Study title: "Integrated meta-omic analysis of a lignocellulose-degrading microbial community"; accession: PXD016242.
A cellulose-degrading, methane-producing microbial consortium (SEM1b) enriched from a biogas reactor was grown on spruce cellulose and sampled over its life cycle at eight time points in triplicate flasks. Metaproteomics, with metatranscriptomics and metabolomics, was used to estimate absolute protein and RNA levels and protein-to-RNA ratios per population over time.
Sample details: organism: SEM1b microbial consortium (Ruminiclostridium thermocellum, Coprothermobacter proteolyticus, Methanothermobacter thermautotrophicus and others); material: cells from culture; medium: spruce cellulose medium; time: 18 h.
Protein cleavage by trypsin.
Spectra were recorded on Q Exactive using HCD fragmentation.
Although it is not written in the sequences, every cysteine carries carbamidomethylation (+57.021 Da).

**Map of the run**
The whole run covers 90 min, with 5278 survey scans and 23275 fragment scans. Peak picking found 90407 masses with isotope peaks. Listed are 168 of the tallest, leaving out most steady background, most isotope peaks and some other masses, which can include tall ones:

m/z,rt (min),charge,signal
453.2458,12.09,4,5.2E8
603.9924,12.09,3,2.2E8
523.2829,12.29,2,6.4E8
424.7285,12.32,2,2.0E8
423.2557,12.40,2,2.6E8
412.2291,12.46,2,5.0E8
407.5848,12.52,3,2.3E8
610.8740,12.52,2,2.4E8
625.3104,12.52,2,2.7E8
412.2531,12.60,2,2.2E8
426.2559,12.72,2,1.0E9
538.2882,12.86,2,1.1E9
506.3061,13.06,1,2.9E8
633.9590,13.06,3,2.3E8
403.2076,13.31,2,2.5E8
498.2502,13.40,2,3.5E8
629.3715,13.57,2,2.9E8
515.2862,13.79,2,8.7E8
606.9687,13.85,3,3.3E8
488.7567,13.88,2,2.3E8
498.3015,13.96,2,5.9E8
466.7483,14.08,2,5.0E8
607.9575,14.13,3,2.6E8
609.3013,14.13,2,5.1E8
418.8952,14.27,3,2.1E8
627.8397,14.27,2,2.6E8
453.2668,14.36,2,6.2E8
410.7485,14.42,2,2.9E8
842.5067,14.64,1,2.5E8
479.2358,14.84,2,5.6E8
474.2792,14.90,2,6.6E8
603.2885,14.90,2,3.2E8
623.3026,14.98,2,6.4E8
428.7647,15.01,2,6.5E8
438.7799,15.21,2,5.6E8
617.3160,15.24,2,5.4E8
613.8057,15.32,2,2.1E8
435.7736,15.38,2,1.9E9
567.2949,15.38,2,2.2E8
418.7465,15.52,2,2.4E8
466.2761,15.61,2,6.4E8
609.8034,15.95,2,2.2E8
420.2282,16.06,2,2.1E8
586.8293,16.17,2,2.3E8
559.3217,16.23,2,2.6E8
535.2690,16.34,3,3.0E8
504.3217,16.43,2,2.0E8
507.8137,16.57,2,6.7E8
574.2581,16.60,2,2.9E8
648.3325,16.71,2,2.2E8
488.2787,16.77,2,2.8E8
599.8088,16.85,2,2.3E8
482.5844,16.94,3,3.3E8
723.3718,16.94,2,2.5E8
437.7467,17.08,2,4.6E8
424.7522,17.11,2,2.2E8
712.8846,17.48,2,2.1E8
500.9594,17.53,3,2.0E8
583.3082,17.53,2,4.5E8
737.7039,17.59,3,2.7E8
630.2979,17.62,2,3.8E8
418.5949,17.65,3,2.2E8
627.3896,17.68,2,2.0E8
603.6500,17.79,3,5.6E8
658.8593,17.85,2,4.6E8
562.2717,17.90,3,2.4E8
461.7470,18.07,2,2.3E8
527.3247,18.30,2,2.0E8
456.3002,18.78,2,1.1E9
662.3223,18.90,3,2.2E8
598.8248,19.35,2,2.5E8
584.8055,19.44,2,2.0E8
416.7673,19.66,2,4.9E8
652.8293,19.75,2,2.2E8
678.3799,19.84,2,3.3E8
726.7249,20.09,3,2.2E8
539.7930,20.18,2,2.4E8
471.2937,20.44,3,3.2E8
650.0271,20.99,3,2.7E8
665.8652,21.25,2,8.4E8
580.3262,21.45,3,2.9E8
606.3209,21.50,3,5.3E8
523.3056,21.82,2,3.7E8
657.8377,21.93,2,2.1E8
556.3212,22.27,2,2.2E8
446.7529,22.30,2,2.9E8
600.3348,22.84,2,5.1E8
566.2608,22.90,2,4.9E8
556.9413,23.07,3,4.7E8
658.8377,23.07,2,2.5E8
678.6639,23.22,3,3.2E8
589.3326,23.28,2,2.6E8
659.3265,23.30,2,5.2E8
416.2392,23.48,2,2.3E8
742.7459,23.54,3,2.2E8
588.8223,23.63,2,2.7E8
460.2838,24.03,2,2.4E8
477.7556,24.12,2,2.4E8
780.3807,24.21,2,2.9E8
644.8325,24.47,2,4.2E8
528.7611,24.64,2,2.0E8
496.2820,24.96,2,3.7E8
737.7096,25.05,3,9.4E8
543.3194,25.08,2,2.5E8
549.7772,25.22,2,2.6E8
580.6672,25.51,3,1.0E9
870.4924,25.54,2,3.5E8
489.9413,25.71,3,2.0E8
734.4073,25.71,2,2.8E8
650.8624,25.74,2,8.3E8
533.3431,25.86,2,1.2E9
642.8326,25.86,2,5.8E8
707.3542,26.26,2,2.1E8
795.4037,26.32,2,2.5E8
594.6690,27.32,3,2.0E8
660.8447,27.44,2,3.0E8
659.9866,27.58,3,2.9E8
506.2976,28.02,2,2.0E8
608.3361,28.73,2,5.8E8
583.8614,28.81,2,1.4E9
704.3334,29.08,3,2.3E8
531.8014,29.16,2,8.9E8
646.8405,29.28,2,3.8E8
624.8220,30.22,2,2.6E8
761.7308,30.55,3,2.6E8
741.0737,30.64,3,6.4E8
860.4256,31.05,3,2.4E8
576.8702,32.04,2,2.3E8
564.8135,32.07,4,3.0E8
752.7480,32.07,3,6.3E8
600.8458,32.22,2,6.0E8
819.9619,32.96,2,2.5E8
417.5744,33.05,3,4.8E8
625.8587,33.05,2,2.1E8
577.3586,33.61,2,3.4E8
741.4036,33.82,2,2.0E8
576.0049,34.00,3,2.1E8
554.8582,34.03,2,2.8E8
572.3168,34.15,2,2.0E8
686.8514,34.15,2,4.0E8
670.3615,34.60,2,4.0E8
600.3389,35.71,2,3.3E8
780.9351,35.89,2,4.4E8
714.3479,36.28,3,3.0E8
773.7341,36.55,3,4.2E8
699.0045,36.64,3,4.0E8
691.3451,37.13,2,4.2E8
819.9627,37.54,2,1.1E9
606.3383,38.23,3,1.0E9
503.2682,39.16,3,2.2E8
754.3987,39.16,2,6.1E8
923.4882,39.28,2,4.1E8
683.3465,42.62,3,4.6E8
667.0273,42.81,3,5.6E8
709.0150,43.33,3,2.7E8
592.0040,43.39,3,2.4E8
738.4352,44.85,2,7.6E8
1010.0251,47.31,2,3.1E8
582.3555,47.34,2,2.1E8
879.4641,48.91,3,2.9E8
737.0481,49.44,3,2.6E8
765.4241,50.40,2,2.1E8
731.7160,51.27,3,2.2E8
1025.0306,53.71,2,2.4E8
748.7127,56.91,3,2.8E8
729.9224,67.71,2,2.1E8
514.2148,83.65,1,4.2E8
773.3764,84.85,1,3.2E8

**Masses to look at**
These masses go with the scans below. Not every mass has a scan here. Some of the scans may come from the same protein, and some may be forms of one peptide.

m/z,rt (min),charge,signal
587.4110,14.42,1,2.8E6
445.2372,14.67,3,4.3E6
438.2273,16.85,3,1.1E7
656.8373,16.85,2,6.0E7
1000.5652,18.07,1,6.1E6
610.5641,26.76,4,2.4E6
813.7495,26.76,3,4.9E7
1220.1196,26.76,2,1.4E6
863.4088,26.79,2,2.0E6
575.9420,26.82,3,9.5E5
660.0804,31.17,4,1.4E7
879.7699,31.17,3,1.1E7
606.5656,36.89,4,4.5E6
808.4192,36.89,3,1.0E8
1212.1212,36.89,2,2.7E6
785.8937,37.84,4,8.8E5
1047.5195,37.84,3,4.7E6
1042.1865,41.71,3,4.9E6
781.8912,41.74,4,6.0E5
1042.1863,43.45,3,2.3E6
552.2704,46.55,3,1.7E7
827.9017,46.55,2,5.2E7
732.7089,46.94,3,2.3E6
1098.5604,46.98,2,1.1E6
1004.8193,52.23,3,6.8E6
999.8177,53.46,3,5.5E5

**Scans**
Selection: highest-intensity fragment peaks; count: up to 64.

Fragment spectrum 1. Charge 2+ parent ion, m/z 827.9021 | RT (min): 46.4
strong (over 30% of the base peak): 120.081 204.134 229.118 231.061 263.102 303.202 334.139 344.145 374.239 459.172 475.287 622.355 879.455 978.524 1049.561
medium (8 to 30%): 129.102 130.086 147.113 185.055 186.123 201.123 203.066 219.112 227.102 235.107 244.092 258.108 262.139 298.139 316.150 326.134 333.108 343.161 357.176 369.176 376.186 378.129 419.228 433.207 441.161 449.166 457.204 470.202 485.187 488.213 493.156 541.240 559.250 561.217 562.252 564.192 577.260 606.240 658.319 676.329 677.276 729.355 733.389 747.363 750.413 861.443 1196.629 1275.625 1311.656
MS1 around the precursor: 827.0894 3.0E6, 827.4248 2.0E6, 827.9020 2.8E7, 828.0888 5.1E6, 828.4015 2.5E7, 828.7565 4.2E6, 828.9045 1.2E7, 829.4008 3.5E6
Sequence: DDLDFAVEQFTAVGK
Match probability: 99%
Source protein: 8-amino-7-oxononanoate synthase (COPRO5265_1289, B5Y9Z4, Coprothermobacter proteolyticus)
Ions assigned: {"imm(F)": 120.08, "y1-H2O": 129.10, "y1-NH3": 130.09, "y1": 147.11, "y2-H2O": 186.12, "int(DL-CO)": 201.12, "a2": 203.07, "y2": 204.13, "int(FA)": 219.11, "int(DL)": 229.12, "b2": 231.06, "int(DF-CO)": 235.11, "int(EQ)": 258.11, "int(DF)": 263.10, "y3": 303.20, "a3": 316.15, "b3-H2O": 326.13, "int(DFA)": 334.14, "b3": 344.15, "int(VEQ)": 357.18, "y4": 374.24, "int(LDF)": 376.19, "int(FTAV)": 419.23, "int(DFAV)": 433.21, "b4-H2O": 441.16, "b4": 459.17, "y5": 475.29, "b5": 606.24, "y6": 622.36, "b6": 677.28, "y7-NH3": 733.39, "y7": 750.41, "y8-H2O": 861.44, "y8": 879.46, "y9": 978.52, "y10": 1049.56, "y11": 1196.63, "y12": 1311.66}

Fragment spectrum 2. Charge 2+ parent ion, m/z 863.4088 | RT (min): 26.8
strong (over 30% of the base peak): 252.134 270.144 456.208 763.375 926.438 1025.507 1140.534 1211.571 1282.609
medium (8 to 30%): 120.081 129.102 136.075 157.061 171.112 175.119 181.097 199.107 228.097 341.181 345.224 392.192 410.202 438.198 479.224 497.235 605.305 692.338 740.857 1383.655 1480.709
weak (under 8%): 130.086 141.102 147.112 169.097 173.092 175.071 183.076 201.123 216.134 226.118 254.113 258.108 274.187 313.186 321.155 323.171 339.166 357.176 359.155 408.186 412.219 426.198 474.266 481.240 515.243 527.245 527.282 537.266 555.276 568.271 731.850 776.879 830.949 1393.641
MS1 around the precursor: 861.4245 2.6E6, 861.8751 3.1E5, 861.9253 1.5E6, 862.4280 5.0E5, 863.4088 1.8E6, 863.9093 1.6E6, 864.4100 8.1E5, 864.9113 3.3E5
Sequence: SSAPTAADVYASMEAVR
Match probability: 99%
Source protein: 8-amino-7-oxononanoate synthase (COPRO5265_1289, B5Y9Z4, Coprothermobacter proteolyticus)
Ions assigned: {"imm(Y)": 136.08, "int(AP-CO)": 141.10, "b2-H2O": 157.06, "int(AP)": 169.10, "int(AV)": 171.11, "int(TA)": 173.09, "b2": 175.07, "y1": 175.12, "int(PT-H2O)": 181.10, "int(PT)": 199.11, "b3-H2O": 228.10, "int(APT-H2O)": 252.13, "int(AAD)": 258.11, "int(APT)": 270.14, "y2": 274.19, "int(APTA)": 341.18, "y3": 345.22, "int(SAPT)": 357.18, "int(TAAD)": 359.16, "b5-H2O": 426.20, "int(PTAAD)": 456.21, "y4": 474.27, "b6-H2O": 497.24, "b6": 515.24, "int(PTAADV)": 555.28, "b7-H2O": 568.27, "y5": 605.31, "y6": 692.34, "y14-H2O(2+)": 731.85, "y14(2+)": 740.86, "y7": 763.38, "y8": 926.44, "y9": 1025.51, "y10": 1140.53, "y11": 1211.57, "y12": 1282.61, "y13": 1383.66, "y14": 1480.71}

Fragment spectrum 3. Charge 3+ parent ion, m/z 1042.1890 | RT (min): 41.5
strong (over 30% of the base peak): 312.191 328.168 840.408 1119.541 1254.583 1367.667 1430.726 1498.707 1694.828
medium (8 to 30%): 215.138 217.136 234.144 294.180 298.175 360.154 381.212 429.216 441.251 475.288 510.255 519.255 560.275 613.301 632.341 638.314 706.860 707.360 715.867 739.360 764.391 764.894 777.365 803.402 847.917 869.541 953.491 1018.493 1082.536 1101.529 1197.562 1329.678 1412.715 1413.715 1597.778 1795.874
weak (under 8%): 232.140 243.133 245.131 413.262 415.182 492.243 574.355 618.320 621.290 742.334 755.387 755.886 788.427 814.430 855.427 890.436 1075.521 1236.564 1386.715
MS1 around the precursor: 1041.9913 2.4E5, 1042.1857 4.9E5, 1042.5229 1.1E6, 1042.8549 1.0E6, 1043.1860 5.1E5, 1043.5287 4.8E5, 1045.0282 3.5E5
Sequence: KAGFDLGNSQTPITPVMIGDEITTQEFSK
Match probability: 99%
Source protein: 8-amino-7-oxononanoate synthase (COPRO5265_1289, B5Y9Z4, Coprothermobacter proteolyticus)
Ions assigned: {"int(IT)": 215.14, "int(MI-CO)": 217.14, "y2": 234.14, "int(EI)": 243.13, "int(MI)": 245.13, "int(TPI-H2O)": 294.18, "int(TPV)": 298.18, "int(TPI)": 312.19, "int(PVM)": 328.17, "y3": 381.21, "int(IGDE)": 415.18, "int(TPVM)": 429.22, "int(PVMI)": 441.25, "y4-H2O": 492.24, "y4": 510.26, "b5": 519.26, "b11(2+)": 560.28, "int(PVMIGD)": 613.30, "y5-NH3": 621.29, "b6": 632.34, "y5": 638.31, "b14-H2O(2+)": 706.86, "b14-NH3(2+)": 707.36, "b14(2+)": 715.87, "y6": 739.36, "b15-H2O(2+)": 755.39, "b15-NH3(2+)": 755.89, "b15(2+)": 764.39, "b15(2+) 13C": 764.89, "b8": 803.40, "y7": 840.41, "y15(2+)": 847.92, "b9": 890.44, "y8": 953.49, "b10": 1018.49, "y9": 1082.54, "b11-H2O": 1101.53, "b11": 1119.54, "y10": 1197.56, "y11-H2O": 1236.56, "y11": 1254.58, "b13": 1329.68, "y12": 1367.67, "b14-H2O": 1412.72, "b14-H2O 13C": 1413.72, "b14": 1430.73, "y13": 1498.71, "y14": 1597.78, "y15": 1694.83, "y16": 1795.87}

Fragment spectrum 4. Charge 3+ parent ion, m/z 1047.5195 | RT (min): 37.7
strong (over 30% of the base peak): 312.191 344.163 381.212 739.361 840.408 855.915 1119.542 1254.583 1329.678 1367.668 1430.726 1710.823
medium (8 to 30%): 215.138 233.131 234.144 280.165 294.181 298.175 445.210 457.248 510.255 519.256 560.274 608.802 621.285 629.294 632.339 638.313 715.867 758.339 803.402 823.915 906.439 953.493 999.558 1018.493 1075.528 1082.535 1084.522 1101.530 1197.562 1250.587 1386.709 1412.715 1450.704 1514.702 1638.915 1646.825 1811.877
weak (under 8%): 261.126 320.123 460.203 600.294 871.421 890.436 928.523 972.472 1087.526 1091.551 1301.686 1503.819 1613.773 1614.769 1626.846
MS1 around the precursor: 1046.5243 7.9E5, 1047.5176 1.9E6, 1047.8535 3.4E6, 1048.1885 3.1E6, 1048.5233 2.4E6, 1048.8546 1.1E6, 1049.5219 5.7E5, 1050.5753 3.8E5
Against scan 3, this peptide measures about 15.99 Da heavier. Shared peaks include scan 3's y5, y6, y7, y8, y9, y10, y11 and y12. Shifted by that mass, divided by the ion's charge: scan 3's y13 to 1514.70, y14 to 1613.77, y15 to 1710.82, y15(2+) to 855.92, y16 to 1811.88.
Sequence: KAGFDLGNSQTPITPVM[Oxidation]IGDEITTQEFSK
Match probability: 99%
Source protein: 8-amino-7-oxononanoate synthase (COPRO5265_1289, B5Y9Z4, Coprothermobacter proteolyticus)
Ions assigned: {"int(IT)": 215.14, "int(M[Oxidation]I-CO)": 233.13, "y2": 234.14, "int(M[Oxidation]I)": 261.13, "int(TPV-H2O)": 280.17, "int(TPI-H2O)": 294.18, "int(TPV)": 298.18, "int(TPI)": 312.19, "int(GFD)": 320.12, "int(PVM[Oxidation])": 344.16, "y3": 381.21, "int(TPVM[Oxidation])": 445.21, "int(PVM[Oxidation]I)": 457.25, "int(TTQE)": 460.20, "y4": 510.26, "b5": 519.26, "b11(2+)": 560.27, "b12(2+)": 608.80, "y5-NH3": 621.29, "int(PVM[Oxidation]IGD)": 629.29, "b6": 632.34, "y5": 638.31, "b14(2+)": 715.87, "y6": 739.36, "b8": 803.40, "y15-CH4SO(2+)": 823.92, "y7": 840.41, "y15(2+)": 855.92, "b9": 890.44, "y16(2+)": 906.44, "y8": 953.49, "b10": 1018.49, "y9": 1082.54, "a11": 1091.55, "b11-H2O": 1101.53, "b11": 1119.54, "y10": 1197.56, "y11": 1254.58, "a13": 1301.69, "b13": 1329.68, "y12": 1367.67, "b14-H2O": 1412.72, "b14": 1430.73, "y13-CH4SO": 1450.70, "y13": 1514.70, "y14": 1613.77, "y14 13C": 1614.77, "b16": 1626.85, "y15-CH4SO": 1646.83, "y15": 1710.82, "y16": 1811.88}

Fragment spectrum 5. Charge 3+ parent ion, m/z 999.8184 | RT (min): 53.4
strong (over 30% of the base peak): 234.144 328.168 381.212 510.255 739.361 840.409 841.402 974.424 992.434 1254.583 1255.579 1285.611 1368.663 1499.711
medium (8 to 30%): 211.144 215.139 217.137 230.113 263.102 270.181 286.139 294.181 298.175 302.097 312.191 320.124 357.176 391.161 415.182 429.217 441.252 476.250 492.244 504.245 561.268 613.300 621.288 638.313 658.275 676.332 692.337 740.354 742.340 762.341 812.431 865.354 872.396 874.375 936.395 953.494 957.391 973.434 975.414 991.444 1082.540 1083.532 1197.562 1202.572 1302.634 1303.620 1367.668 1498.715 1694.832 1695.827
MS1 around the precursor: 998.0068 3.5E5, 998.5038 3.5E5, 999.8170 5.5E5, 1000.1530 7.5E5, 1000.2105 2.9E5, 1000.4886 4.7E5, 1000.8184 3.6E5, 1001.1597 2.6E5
Sequence: AGFDLGNSQ[Deamidated]TPITPVMIGDEITTQEFSK
Match probability: 45%
Could also be: AGFDLGNSQTPITPVMIGDEITTQEFSK selected as M+1, 25%
Source protein: 8-amino-7-oxononanoate synthase (COPRO5265_1289, B5Y9Z4, Coprothermobacter proteolyticus), if the peptide is right
Ions assigned for the leading candidate: {"int(PI)": 211.14, "int(IT)": 215.14, "int(TQ)": 230.11, "y2": 234.14, "int(FD)": 263.10, "int(DLG)": 286.14, "int(TPI-H2O)": 294.18, "int(TPV)": 298.18, "int(GDE)": 302.10, "int(TPI)": 312.19, "int(GFD)": 320.12, "int(PVM)": 328.17, "y3": 381.21, "b4": 391.16, "int(SQ[Deamidated]TP)": 415.18, "int(TPVM)": 429.22, "int(PVMI)": 441.25, "a5": 476.25, "y4-H2O": 492.24, "b5": 504.25, "y4": 510.26, "b6": 561.27, "int(PVMIGD)": 613.30, "y5-NH3": 621.29, "y5": 638.31, "y6": 739.36, "b8": 762.34, "y7": 840.41, "y8": 953.49, "b10-H2O": 974.42, "b10": 992.43, "y9": 1082.54, "y10": 1197.56, "b12": 1202.57, "y11": 1254.58, "y11 13C": 1255.58, "b13-H2O": 1285.61, "b13": 1303.62, "y12": 1367.67, "y12 13C": 1368.66, "y13": 1498.72, "y13 13C": 1499.71, "y15": 1694.83, "y15 13C": 1695.83}

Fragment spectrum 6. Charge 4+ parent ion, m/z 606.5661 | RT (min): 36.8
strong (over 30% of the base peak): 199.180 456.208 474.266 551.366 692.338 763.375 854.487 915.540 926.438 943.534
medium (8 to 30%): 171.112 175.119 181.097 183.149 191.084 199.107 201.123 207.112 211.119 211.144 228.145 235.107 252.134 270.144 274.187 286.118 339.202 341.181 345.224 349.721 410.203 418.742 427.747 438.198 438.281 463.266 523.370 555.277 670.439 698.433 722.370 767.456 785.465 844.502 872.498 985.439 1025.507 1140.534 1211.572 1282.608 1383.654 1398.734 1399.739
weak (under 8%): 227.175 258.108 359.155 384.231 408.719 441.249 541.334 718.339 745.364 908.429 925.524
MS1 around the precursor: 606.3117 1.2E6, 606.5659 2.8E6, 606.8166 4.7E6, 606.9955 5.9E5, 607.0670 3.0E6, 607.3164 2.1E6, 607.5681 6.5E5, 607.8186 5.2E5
Against scan 2, this peptide measures about 697.43 Da heavier. Shared peaks include that scan's y6, y7, y8, y9, y10, y11, y12 and y13. Shifted by that mass: that scan's b2 to 872.50 (b8 here).
Sequence: ARPLLFSSAPTAADVYASMEAVR
Match probability: 99%
Source protein: 8-amino-7-oxononanoate synthase (COPRO5265_1289, B5Y9Z4, Coprothermobacter proteolyticus)
Ions assigned: {"int(AV)": 171.11, "y1": 175.12, "int(PT-H2O)": 181.10, "int(PL-CO)": 183.15, "int(PT)": 199.11, "int(LL-CO)": 199.18, "int(FS-CO)": 207.11, "b2-NH3": 211.12, "int(PL)": 211.14, "int(LL)": 227.18, "b2": 228.15, "int(FS)": 235.11, "int(APT-H2O)": 252.13, "int(AAD)": 258.11, "int(APT)": 270.14, "y2": 274.19, "int(APTA)": 341.18, "y3": 345.22, "b6(2+)": 349.72, "int(TAAD)": 359.16, "b7-H2O(2+)": 384.23, "b8-H2O(2+)": 427.75, "b4": 438.28, "int(PTAAD)": 456.21, "b9-H2O(2+)": 463.27, "y4": 474.27, "a5": 523.37, "b5": 551.37, "int(PTAADV)": 555.28, "a6": 670.44, "y6": 692.34, "b6": 698.43, "y7-H2O": 745.36, "y7": 763.38, "b7-H2O": 767.46, "b7": 785.47, "a8": 844.50, "b8-H2O": 854.49, "b8": 872.50, "y8-H2O": 908.43, "a9": 915.54, "b9-H2O": 925.52, "y8": 926.44, "b9": 943.53, "y9": 1025.51, "y10": 1140.53, "y11": 1211.57, "y12": 1282.61, "y13": 1383.65, "b14": 1398.73, "b14 13C": 1399.74}

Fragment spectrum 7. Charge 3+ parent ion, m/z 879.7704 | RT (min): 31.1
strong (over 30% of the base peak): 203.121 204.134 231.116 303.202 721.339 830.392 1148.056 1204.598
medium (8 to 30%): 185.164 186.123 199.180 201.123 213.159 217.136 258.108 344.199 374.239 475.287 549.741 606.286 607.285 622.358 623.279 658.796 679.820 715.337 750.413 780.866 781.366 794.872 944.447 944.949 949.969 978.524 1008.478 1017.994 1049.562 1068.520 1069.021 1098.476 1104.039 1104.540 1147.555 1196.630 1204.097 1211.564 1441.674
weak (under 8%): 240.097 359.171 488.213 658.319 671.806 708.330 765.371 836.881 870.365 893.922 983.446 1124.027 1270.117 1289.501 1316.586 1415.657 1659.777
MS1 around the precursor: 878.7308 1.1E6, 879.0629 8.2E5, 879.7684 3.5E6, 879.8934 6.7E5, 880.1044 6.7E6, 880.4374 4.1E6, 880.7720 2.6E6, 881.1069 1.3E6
Against scan 1, this peptide measures about 982.50 Da heavier. Recurring here: scan 1's y3, y4, y5, y6, y7, y9, y10 and y11. Moved by the same mass: that scan's b4 to 1441.67 (b13 here), b6 to 1659.78 (b15 here).
Sequence: VMISATHSRDDLDFAVEQFTAVGK
Match probability: 99%
Source protein: 8-amino-7-oxononanoate synthase (COPRO5265_1289, B5Y9Z4, Coprothermobacter proteolyticus)
Ions assigned: {"y2-H2O": 186.12, "int(IS)": 201.12, "a2": 203.12, "y2": 204.13, "b2": 231.12, "int(EQ-H2O)": 240.10, "int(EQ)": 258.11, "y3": 303.20, "b3": 344.20, "y4": 374.24, "y5": 475.29, "b11(2+)": 607.29, "y6": 622.36, "b13(2+)": 721.34, "y7": 750.41, "y21(3+)": 765.37, "b14(2+)": 794.87, "b15(2+)": 830.39, "b17(2+)": 944.45, "b17(2+) 13C": 944.95, "y9": 978.52, "b18(2+)": 1008.48, "y18(2+)": 1017.99, "y10": 1049.56, "y19(2+)": 1068.52, "y19(2+) 13C": 1069.02, "y20(2+)": 1104.04, "y20(2+) 13C": 1104.54, "b20-NH3(2+)": 1124.03, "y21(2+)": 1147.56, "y21(2+) 13C": 1148.06, "y11": 1196.63, "y22(2+)": 1204.10, "y22(2+) 13C": 1204.60, "b13": 1441.67, "b15": 1659.78}

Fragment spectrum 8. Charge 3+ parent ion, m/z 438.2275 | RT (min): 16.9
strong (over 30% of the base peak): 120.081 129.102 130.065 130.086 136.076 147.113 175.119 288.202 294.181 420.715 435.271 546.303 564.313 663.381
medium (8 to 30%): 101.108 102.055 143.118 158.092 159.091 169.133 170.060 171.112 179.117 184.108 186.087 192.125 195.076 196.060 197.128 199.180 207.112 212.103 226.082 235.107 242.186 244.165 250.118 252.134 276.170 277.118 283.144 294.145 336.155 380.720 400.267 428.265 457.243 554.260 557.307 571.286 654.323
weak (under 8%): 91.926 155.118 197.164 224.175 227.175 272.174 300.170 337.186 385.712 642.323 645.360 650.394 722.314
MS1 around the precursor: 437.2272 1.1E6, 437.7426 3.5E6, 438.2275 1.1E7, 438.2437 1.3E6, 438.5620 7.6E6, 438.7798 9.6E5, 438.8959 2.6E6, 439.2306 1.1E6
Sequence: KLWENANYFK
Match probability: 99%
Source protein: 8-amino-7-oxononanoate synthase (COPRO5265_1289, B5Y9Z4, Coprothermobacter proteolyticus)
Ions assigned: {"a1": 101.11, "imm(E)": 102.06, "imm(F)": 120.08, "y1-H2O": 129.10, "y1-NH3": 130.09, "imm(Y)": 136.08, "y1": 147.11, "imm(W)": 159.09, "b2-H2O": 224.18, "b2": 242.19, "y2-H2O": 276.17, "y2": 294.18, "a3": 400.27, "b3": 428.27, "y3": 457.24, "y4-NH3": 554.26, "b4": 557.31, "y4": 571.29, "y5": 642.32, "b5-NH3": 654.32}

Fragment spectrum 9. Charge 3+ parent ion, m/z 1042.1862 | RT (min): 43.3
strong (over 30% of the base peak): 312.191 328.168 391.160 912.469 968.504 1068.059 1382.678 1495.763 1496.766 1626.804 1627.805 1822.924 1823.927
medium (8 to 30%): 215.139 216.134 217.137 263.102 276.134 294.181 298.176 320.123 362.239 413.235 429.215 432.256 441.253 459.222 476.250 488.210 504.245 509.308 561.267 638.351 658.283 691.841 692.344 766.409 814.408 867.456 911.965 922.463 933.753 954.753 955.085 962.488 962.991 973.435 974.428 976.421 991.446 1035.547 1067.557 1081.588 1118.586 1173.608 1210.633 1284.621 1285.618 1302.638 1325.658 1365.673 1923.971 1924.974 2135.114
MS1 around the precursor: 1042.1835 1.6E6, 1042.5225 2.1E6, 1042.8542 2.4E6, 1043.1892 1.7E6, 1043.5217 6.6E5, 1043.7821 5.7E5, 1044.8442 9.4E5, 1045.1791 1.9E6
Sequence: AGFDLGNSQTPITPVMIGDEITTQEFSKK
Match probability: 99%
Source protein: 8-amino-7-oxononanoate synthase (COPRO5265_1289, B5Y9Z4, Coprothermobacter proteolyticus)
Ions assigned: {"int(IT)": 215.14, "int(SK)": 216.13, "int(FD)": 263.10, "b3": 276.13, "int(TPI-H2O)": 294.18, "int(TPV)": 298.18, "int(TPI)": 312.19, "int(GFD)": 320.12, "int(PVM)": 328.17, "y3": 362.24, "b4": 391.16, "int(TPVM)": 429.22, "int(PVMI)": 441.25, "a5": 476.25, "b5": 504.25, "y4": 509.31, "b6": 561.27, "y5": 638.35, "b7-NH3": 658.28, "y12(2+)": 691.84, "y12(2+) 13C": 692.34, "y6": 766.41, "y7": 867.46, "y16(2+)": 911.97, "y16(2+) 13C": 912.47, "y17(2+)": 962.49, "y17(2+) 13C": 962.99, "y8": 968.50, "b10-H2O": 973.44, "b10-NH3": 974.43, "b10": 991.45, "y19(2+)": 1067.56, "y19(2+) 13C": 1068.06, "y9": 1081.59, "y21-NH3(2+)": 1173.61, "y10": 1210.63, "b13-H2O": 1284.62, "b13-H2O 13C": 1285.62, "b13": 1302.64, "y11": 1325.66, "y12": 1382.68, "y13": 1495.76, "y13 13C": 1496.77, "y14": 1626.80, "y14 13C": 1627.81, "y16": 1822.92, "y16 13C": 1823.93, "y17": 1923.97, "y17 13C": 1924.97}

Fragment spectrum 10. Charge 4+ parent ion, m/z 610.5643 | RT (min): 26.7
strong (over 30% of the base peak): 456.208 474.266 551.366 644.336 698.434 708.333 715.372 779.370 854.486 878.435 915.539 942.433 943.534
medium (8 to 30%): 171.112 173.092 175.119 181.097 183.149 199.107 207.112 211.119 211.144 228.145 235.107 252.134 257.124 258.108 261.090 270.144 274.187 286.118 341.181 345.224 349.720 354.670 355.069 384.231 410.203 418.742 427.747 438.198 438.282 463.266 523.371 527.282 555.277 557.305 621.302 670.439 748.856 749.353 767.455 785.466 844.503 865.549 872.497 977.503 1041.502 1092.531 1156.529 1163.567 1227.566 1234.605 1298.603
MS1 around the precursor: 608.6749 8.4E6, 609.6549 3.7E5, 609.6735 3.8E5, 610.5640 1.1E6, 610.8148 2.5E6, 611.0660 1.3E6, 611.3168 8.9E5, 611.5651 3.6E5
Compared with scan 6, this peptide measures about 15.99 Da heavier. The peaks in common include scan 6's b6(2+), b7, b8, b9, y1, y2, y3 and y4. Moved by the same mass: that scan's y6 to 708.33, y7 to 779.37, y8 to 942.43, y9 to 1041.50, y10 to 1156.53.
Sequence: ARPLLFSSAPTAADVYASM[Oxidation]EAVR
Match probability: 99%
Source protein: 8-amino-7-oxononanoate synthase (COPRO5265_1289, B5Y9Z4, Coprothermobacter proteolyticus)
Ions assigned: {"int(AV)": 171.11, "int(TA)": 173.09, "y1": 175.12, "int(PT-H2O)": 181.10, "int(PL-CO)": 183.15, "int(PT)": 199.11, "int(FS-CO)": 207.11, "b2-NH3": 211.12, "int(PL)": 211.14, "b2": 228.15, "int(FS)": 235.11, "int(APT-H2O)": 252.13, "int(AAD)": 258.11, "int(APT)": 270.14, "y2": 274.19, "int(APTA)": 341.18, "y3": 345.22, "b6(2+)": 349.72, "y6(2+)": 354.67, "b7-H2O(2+)": 384.23, "b8-H2O(2+)": 427.75, "b4": 438.28, "int(PTAAD)": 456.21, "b9-H2O(2+)": 463.27, "y4": 474.27, "a5": 523.37, "b5": 551.37, "int(PTAADV)": 555.28, "y5-CH4SO": 557.31, "y5": 621.30, "y6-CH4SO": 644.34, "a6": 670.44, "b6": 698.43, "y6": 708.33, "y7-CH4SO": 715.37, "y14(2+)": 748.86, "y14(2+) 13C": 749.35, "b7-H2O": 767.46, "y7": 779.37, "b7": 785.47, "a8": 844.50, "b8-H2O": 854.49, "b8": 872.50, "y8-CH4SO": 878.44, "a9": 915.54, "y8": 942.43, "b9": 943.53, "y9-CH4SO": 977.50, "y9": 1041.50, "y10-CH4SO": 1092.53, "y10": 1156.53, "y11-CH4SO": 1163.57, "y11": 1227.57, "y12-CH4SO": 1234.61, "y12": 1298.60}

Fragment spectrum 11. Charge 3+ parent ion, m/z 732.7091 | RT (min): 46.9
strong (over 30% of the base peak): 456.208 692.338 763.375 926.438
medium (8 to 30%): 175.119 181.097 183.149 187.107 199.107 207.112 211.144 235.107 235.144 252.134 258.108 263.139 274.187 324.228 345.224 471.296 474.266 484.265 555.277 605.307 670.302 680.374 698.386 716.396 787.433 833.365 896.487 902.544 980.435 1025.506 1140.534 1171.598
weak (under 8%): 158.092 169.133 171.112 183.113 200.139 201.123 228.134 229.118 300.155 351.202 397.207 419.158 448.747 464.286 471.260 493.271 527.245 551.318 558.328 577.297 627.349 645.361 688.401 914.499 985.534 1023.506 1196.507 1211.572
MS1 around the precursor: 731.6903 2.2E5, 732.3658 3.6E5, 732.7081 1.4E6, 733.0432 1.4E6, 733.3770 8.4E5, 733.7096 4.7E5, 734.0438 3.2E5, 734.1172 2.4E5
Relative to scan 6, this peptide measures about 227.13 Da lighter. The peaks in common include scan 6's y3, y4, y6, y7, y8, y9, y10 and y11. Shifted by that mass: scan 6's b5 to 324.23 (b3 here), b6 to 471.30 (b4 here), b7 to 558.33 (b5 here), b8 to 645.36 (b6 here), b9 to 716.40 (b7 here).
Sequence: PLLFSSAPTAADVYASMEAVR
Match probability: 99%
Source protein: 8-amino-7-oxononanoate synthase (COPRO5265_1289, B5Y9Z4, Coprothermobacter proteolyticus)
Ions assigned: {"y1-NH3": 158.09, "int(AV)": 171.11, "y1": 175.12, "int(PT-H2O)": 181.10, "a2": 183.15, "int(PT)": 199.11, "int(FS-CO)": 207.11, "b2": 211.14, "int(FS)": 235.11, "int(VY-CO)": 235.14, "int(AAD)": 258.11, "int(VY)": 263.14, "y2": 274.19, "int(EAV)": 300.16, "b3": 324.23, "y3": 345.22, "int(ASME)": 419.16, "int(PTAAD)": 456.21, "b4": 471.30, "y4": 474.27, "int(PTAADV)": 555.28, "b5": 558.33, "y5": 605.31, "b6-H2O": 627.35, "b6": 645.36, "a7": 688.40, "y6": 692.34, "b7-H2O": 698.39, "b7": 716.40, "y7": 763.38, "b9-H2O": 896.49, "b9": 914.50, "y8": 926.44, "b10": 985.53, "y9": 1025.51, "y10": 1140.53, "b12": 1171.60, "y11": 1211.57}

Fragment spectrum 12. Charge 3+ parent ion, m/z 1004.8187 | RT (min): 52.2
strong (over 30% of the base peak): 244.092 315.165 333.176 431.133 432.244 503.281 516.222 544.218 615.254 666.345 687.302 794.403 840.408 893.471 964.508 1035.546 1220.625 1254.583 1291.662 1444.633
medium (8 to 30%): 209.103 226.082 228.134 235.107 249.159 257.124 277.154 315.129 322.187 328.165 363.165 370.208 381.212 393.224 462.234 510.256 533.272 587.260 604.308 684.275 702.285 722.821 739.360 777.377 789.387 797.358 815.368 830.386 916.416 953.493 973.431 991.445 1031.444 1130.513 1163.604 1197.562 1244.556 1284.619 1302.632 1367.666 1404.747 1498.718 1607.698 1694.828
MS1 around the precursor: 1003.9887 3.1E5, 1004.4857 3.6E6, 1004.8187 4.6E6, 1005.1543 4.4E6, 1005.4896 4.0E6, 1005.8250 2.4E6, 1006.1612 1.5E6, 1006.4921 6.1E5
Compared with scan 4, the neutral mass is about 128.10 Da lighter. Shared peaks include that scan's y3, y4, y6, y7, y8, y10, y11 and y12. Moved by the same mass: scan 4's b11 to 991.45 (b10 here), b14 to 1302.63 (b13 here).
Sequence: AGFDLGNSQTPITPVM[Oxidation]IGDEITTQEFSK
Match probability: 90%
Source protein: 8-amino-7-oxononanoate synthase (COPRO5265_1289, B5Y9Z4, Coprothermobacter proteolyticus)
Ions assigned: {"y3": 381.21, "y4": 510.26, "y6": 739.36, "y7": 840.41, "y8": 953.49, "b10-H2O": 973.43, "b10": 991.45, "y10": 1197.56, "y11": 1254.58, "b13-H2O": 1284.62, "b13": 1302.63, "y12": 1367.67}

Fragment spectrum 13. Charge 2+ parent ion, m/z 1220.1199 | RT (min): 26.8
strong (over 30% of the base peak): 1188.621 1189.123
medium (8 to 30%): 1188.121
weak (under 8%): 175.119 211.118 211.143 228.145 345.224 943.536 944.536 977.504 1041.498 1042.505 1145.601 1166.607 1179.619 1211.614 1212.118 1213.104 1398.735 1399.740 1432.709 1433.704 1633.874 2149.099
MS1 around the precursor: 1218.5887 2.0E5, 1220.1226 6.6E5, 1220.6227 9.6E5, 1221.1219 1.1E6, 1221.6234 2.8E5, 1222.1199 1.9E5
The same neutral mass as scan 10, at another charge and at about the same time. The peaks in common include scan 10's b2, b9, y1, y3 and y9.
Sequence: ARPLLFSSAPTAADVYASM[Oxidation]EAVR
Match probability: 60%
Source protein: 8-amino-7-oxononanoate synthase (COPRO5265_1289, B5Y9Z4, Coprothermobacter proteolyticus), if the peptide is right
Ions assigned: {"y1": 175.12, "b2-NH3": 211.12, "b2": 228.15, "y3": 345.22, "b9": 943.54, "b9 13C": 944.54, "y9-CH4SO": 977.50, "y9": 1041.50, "y9 13C": 1042.51, "precursor-CH4SO(2+)": 1188.12, "precursor-NH3(2+)": 1211.61, "precursor-NH3(2+) 13C": 1212.12, "b14": 1398.74, "y14-CH4SO": 1432.71}

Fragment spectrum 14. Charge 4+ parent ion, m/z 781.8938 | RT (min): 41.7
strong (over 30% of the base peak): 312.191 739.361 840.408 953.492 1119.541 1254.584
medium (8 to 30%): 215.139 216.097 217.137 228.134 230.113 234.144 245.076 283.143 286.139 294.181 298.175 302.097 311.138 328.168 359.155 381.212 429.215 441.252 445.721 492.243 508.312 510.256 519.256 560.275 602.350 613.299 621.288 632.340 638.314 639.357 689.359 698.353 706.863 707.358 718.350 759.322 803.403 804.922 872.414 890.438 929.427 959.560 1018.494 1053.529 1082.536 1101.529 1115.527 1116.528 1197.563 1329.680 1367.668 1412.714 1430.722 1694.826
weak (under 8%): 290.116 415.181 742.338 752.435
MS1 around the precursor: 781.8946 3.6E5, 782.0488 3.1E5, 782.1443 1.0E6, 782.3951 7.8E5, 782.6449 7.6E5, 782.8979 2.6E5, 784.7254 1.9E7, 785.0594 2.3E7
The same neutral mass as scan 3, in a different charge state and at about the same time. Shared peaks include scan 3's y6, y7, y8, y9, y10, y11, y12 and y15.
Sequence: KAGFDLGNSQTPITPVMIGDEITTQEFSK
Match probability: 99%
Source protein: 8-amino-7-oxononanoate synthase (COPRO5265_1289, B5Y9Z4, Coprothermobacter proteolyticus)
Ions assigned: {"int(IT)": 215.14, "int(SQ)": 216.10, "int(QT)": 230.11, "y2": 234.14, "int(DE)": 245.08, "int(DLG)": 286.14, "int(TPI-H2O)": 294.18, "int(TPV)": 298.18, "int(GDE)": 302.10, "int(TPI)": 312.19, "int(PVM)": 328.17, "int(TQE)": 359.16, "y3": 381.21, "int(IGDE)": 415.18, "int(TPVM)": 429.22, "int(PVMI)": 441.25, "b9(2+)": 445.72, "y4-H2O": 492.24, "int(PITPV)": 508.31, "y4": 510.26, "b5": 519.26, "b11(2+)": 560.28, "int(PVMIGD)": 613.30, "y5-NH3": 621.29, "b6": 632.34, "y5": 638.31, "int(PITPVM)": 639.36, "b7": 689.36, "b14-H2O(2+)": 706.86, "b14-NH3(2+)": 707.36, "y6": 739.36, "b8": 803.40, "b16-H2O(2+)": 804.92, "y7": 840.41, "b9": 890.44, "y8": 953.49, "b10": 1018.49, "y9": 1082.54, "b11-H2O": 1101.53, "b11": 1119.54, "y10": 1197.56, "y11": 1254.58, "b13": 1329.68, "y12": 1367.67, "b14-H2O": 1412.71, "b14": 1430.72, "y15": 1694.83}

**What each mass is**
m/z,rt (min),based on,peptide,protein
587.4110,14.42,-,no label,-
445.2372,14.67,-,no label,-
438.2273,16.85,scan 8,KLWENANYFK,COPRO5265_1289
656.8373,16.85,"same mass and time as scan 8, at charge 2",KLWENANYFK,COPRO5265_1289
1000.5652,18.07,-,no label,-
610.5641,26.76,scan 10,ARPLLFSSAPTAADVYASM[Oxidation]EAVR,COPRO5265_1289
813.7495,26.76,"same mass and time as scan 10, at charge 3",ARPLLFSSAPTAADVYASM[Oxidation]EAVR,COPRO5265_1289
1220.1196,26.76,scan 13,ARPLLFSSAPTAADVYASM[Oxidation]EAVR (uncertain),"COPRO5265_1289, if the peptide is right"
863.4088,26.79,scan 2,SSAPTAADVYASMEAVR,COPRO5265_1289
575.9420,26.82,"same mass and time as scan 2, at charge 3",SSAPTAADVYASMEAVR,COPRO5265_1289
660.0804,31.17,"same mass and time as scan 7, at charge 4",VMISATHSRDDLDFAVEQFTAVGK,COPRO5265_1289
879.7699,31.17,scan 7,VMISATHSRDDLDFAVEQFTAVGK,COPRO5265_1289
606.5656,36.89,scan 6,ARPLLFSSAPTAADVYASMEAVR,COPRO5265_1289
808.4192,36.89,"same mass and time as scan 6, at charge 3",ARPLLFSSAPTAADVYASMEAVR,COPRO5265_1289
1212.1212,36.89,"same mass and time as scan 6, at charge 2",ARPLLFSSAPTAADVYASMEAVR,COPRO5265_1289
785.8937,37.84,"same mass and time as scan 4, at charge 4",KAGFDLGNSQTPITPVM[Oxidation]IGDEITTQEFSK,COPRO5265_1289
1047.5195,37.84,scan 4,KAGFDLGNSQTPITPVM[Oxidation]IGDEITTQEFSK,COPRO5265_1289
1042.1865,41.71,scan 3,KAGFDLGNSQTPITPVMIGDEITTQEFSK,COPRO5265_1289
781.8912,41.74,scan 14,KAGFDLGNSQTPITPVMIGDEITTQEFSK,COPRO5265_1289
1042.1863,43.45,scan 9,AGFDLGNSQTPITPVMIGDEITTQEFSKK,COPRO5265_1289
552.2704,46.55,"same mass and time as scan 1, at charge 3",DDLDFAVEQFTAVGK,COPRO5265_1289
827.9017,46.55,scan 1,DDLDFAVEQFTAVGK,COPRO5265_1289
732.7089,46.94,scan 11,PLLFSSAPTAADVYASMEAVR,COPRO5265_1289
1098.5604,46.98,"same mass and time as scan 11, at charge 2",PLLFSSAPTAADVYASMEAVR,COPRO5265_1289
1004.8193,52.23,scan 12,AGFDLGNSQTPITPVM[Oxidation]IGDEITTQEFSK,COPRO5265_1289
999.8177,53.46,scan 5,AGFDLGNSQ[Deamidated]TPITPVMIGDEITTQEFSK (only a guess),"COPRO5265_1289, if the peptide is right"

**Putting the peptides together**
- Scans 1, 2, 3, 4, 6, 7, 8, 9, 10, 11, 12 and 14: 9 peptides of 8-amino-7-oxononanoate synthase (COPRO5265_1289, B5Y9Z4, Coprothermobacter proteolyticus). These scans cover residues 262-284, 295-304, 309-338 and 363-386 of its 393 residues. Scans 5 and 13 may belong here too.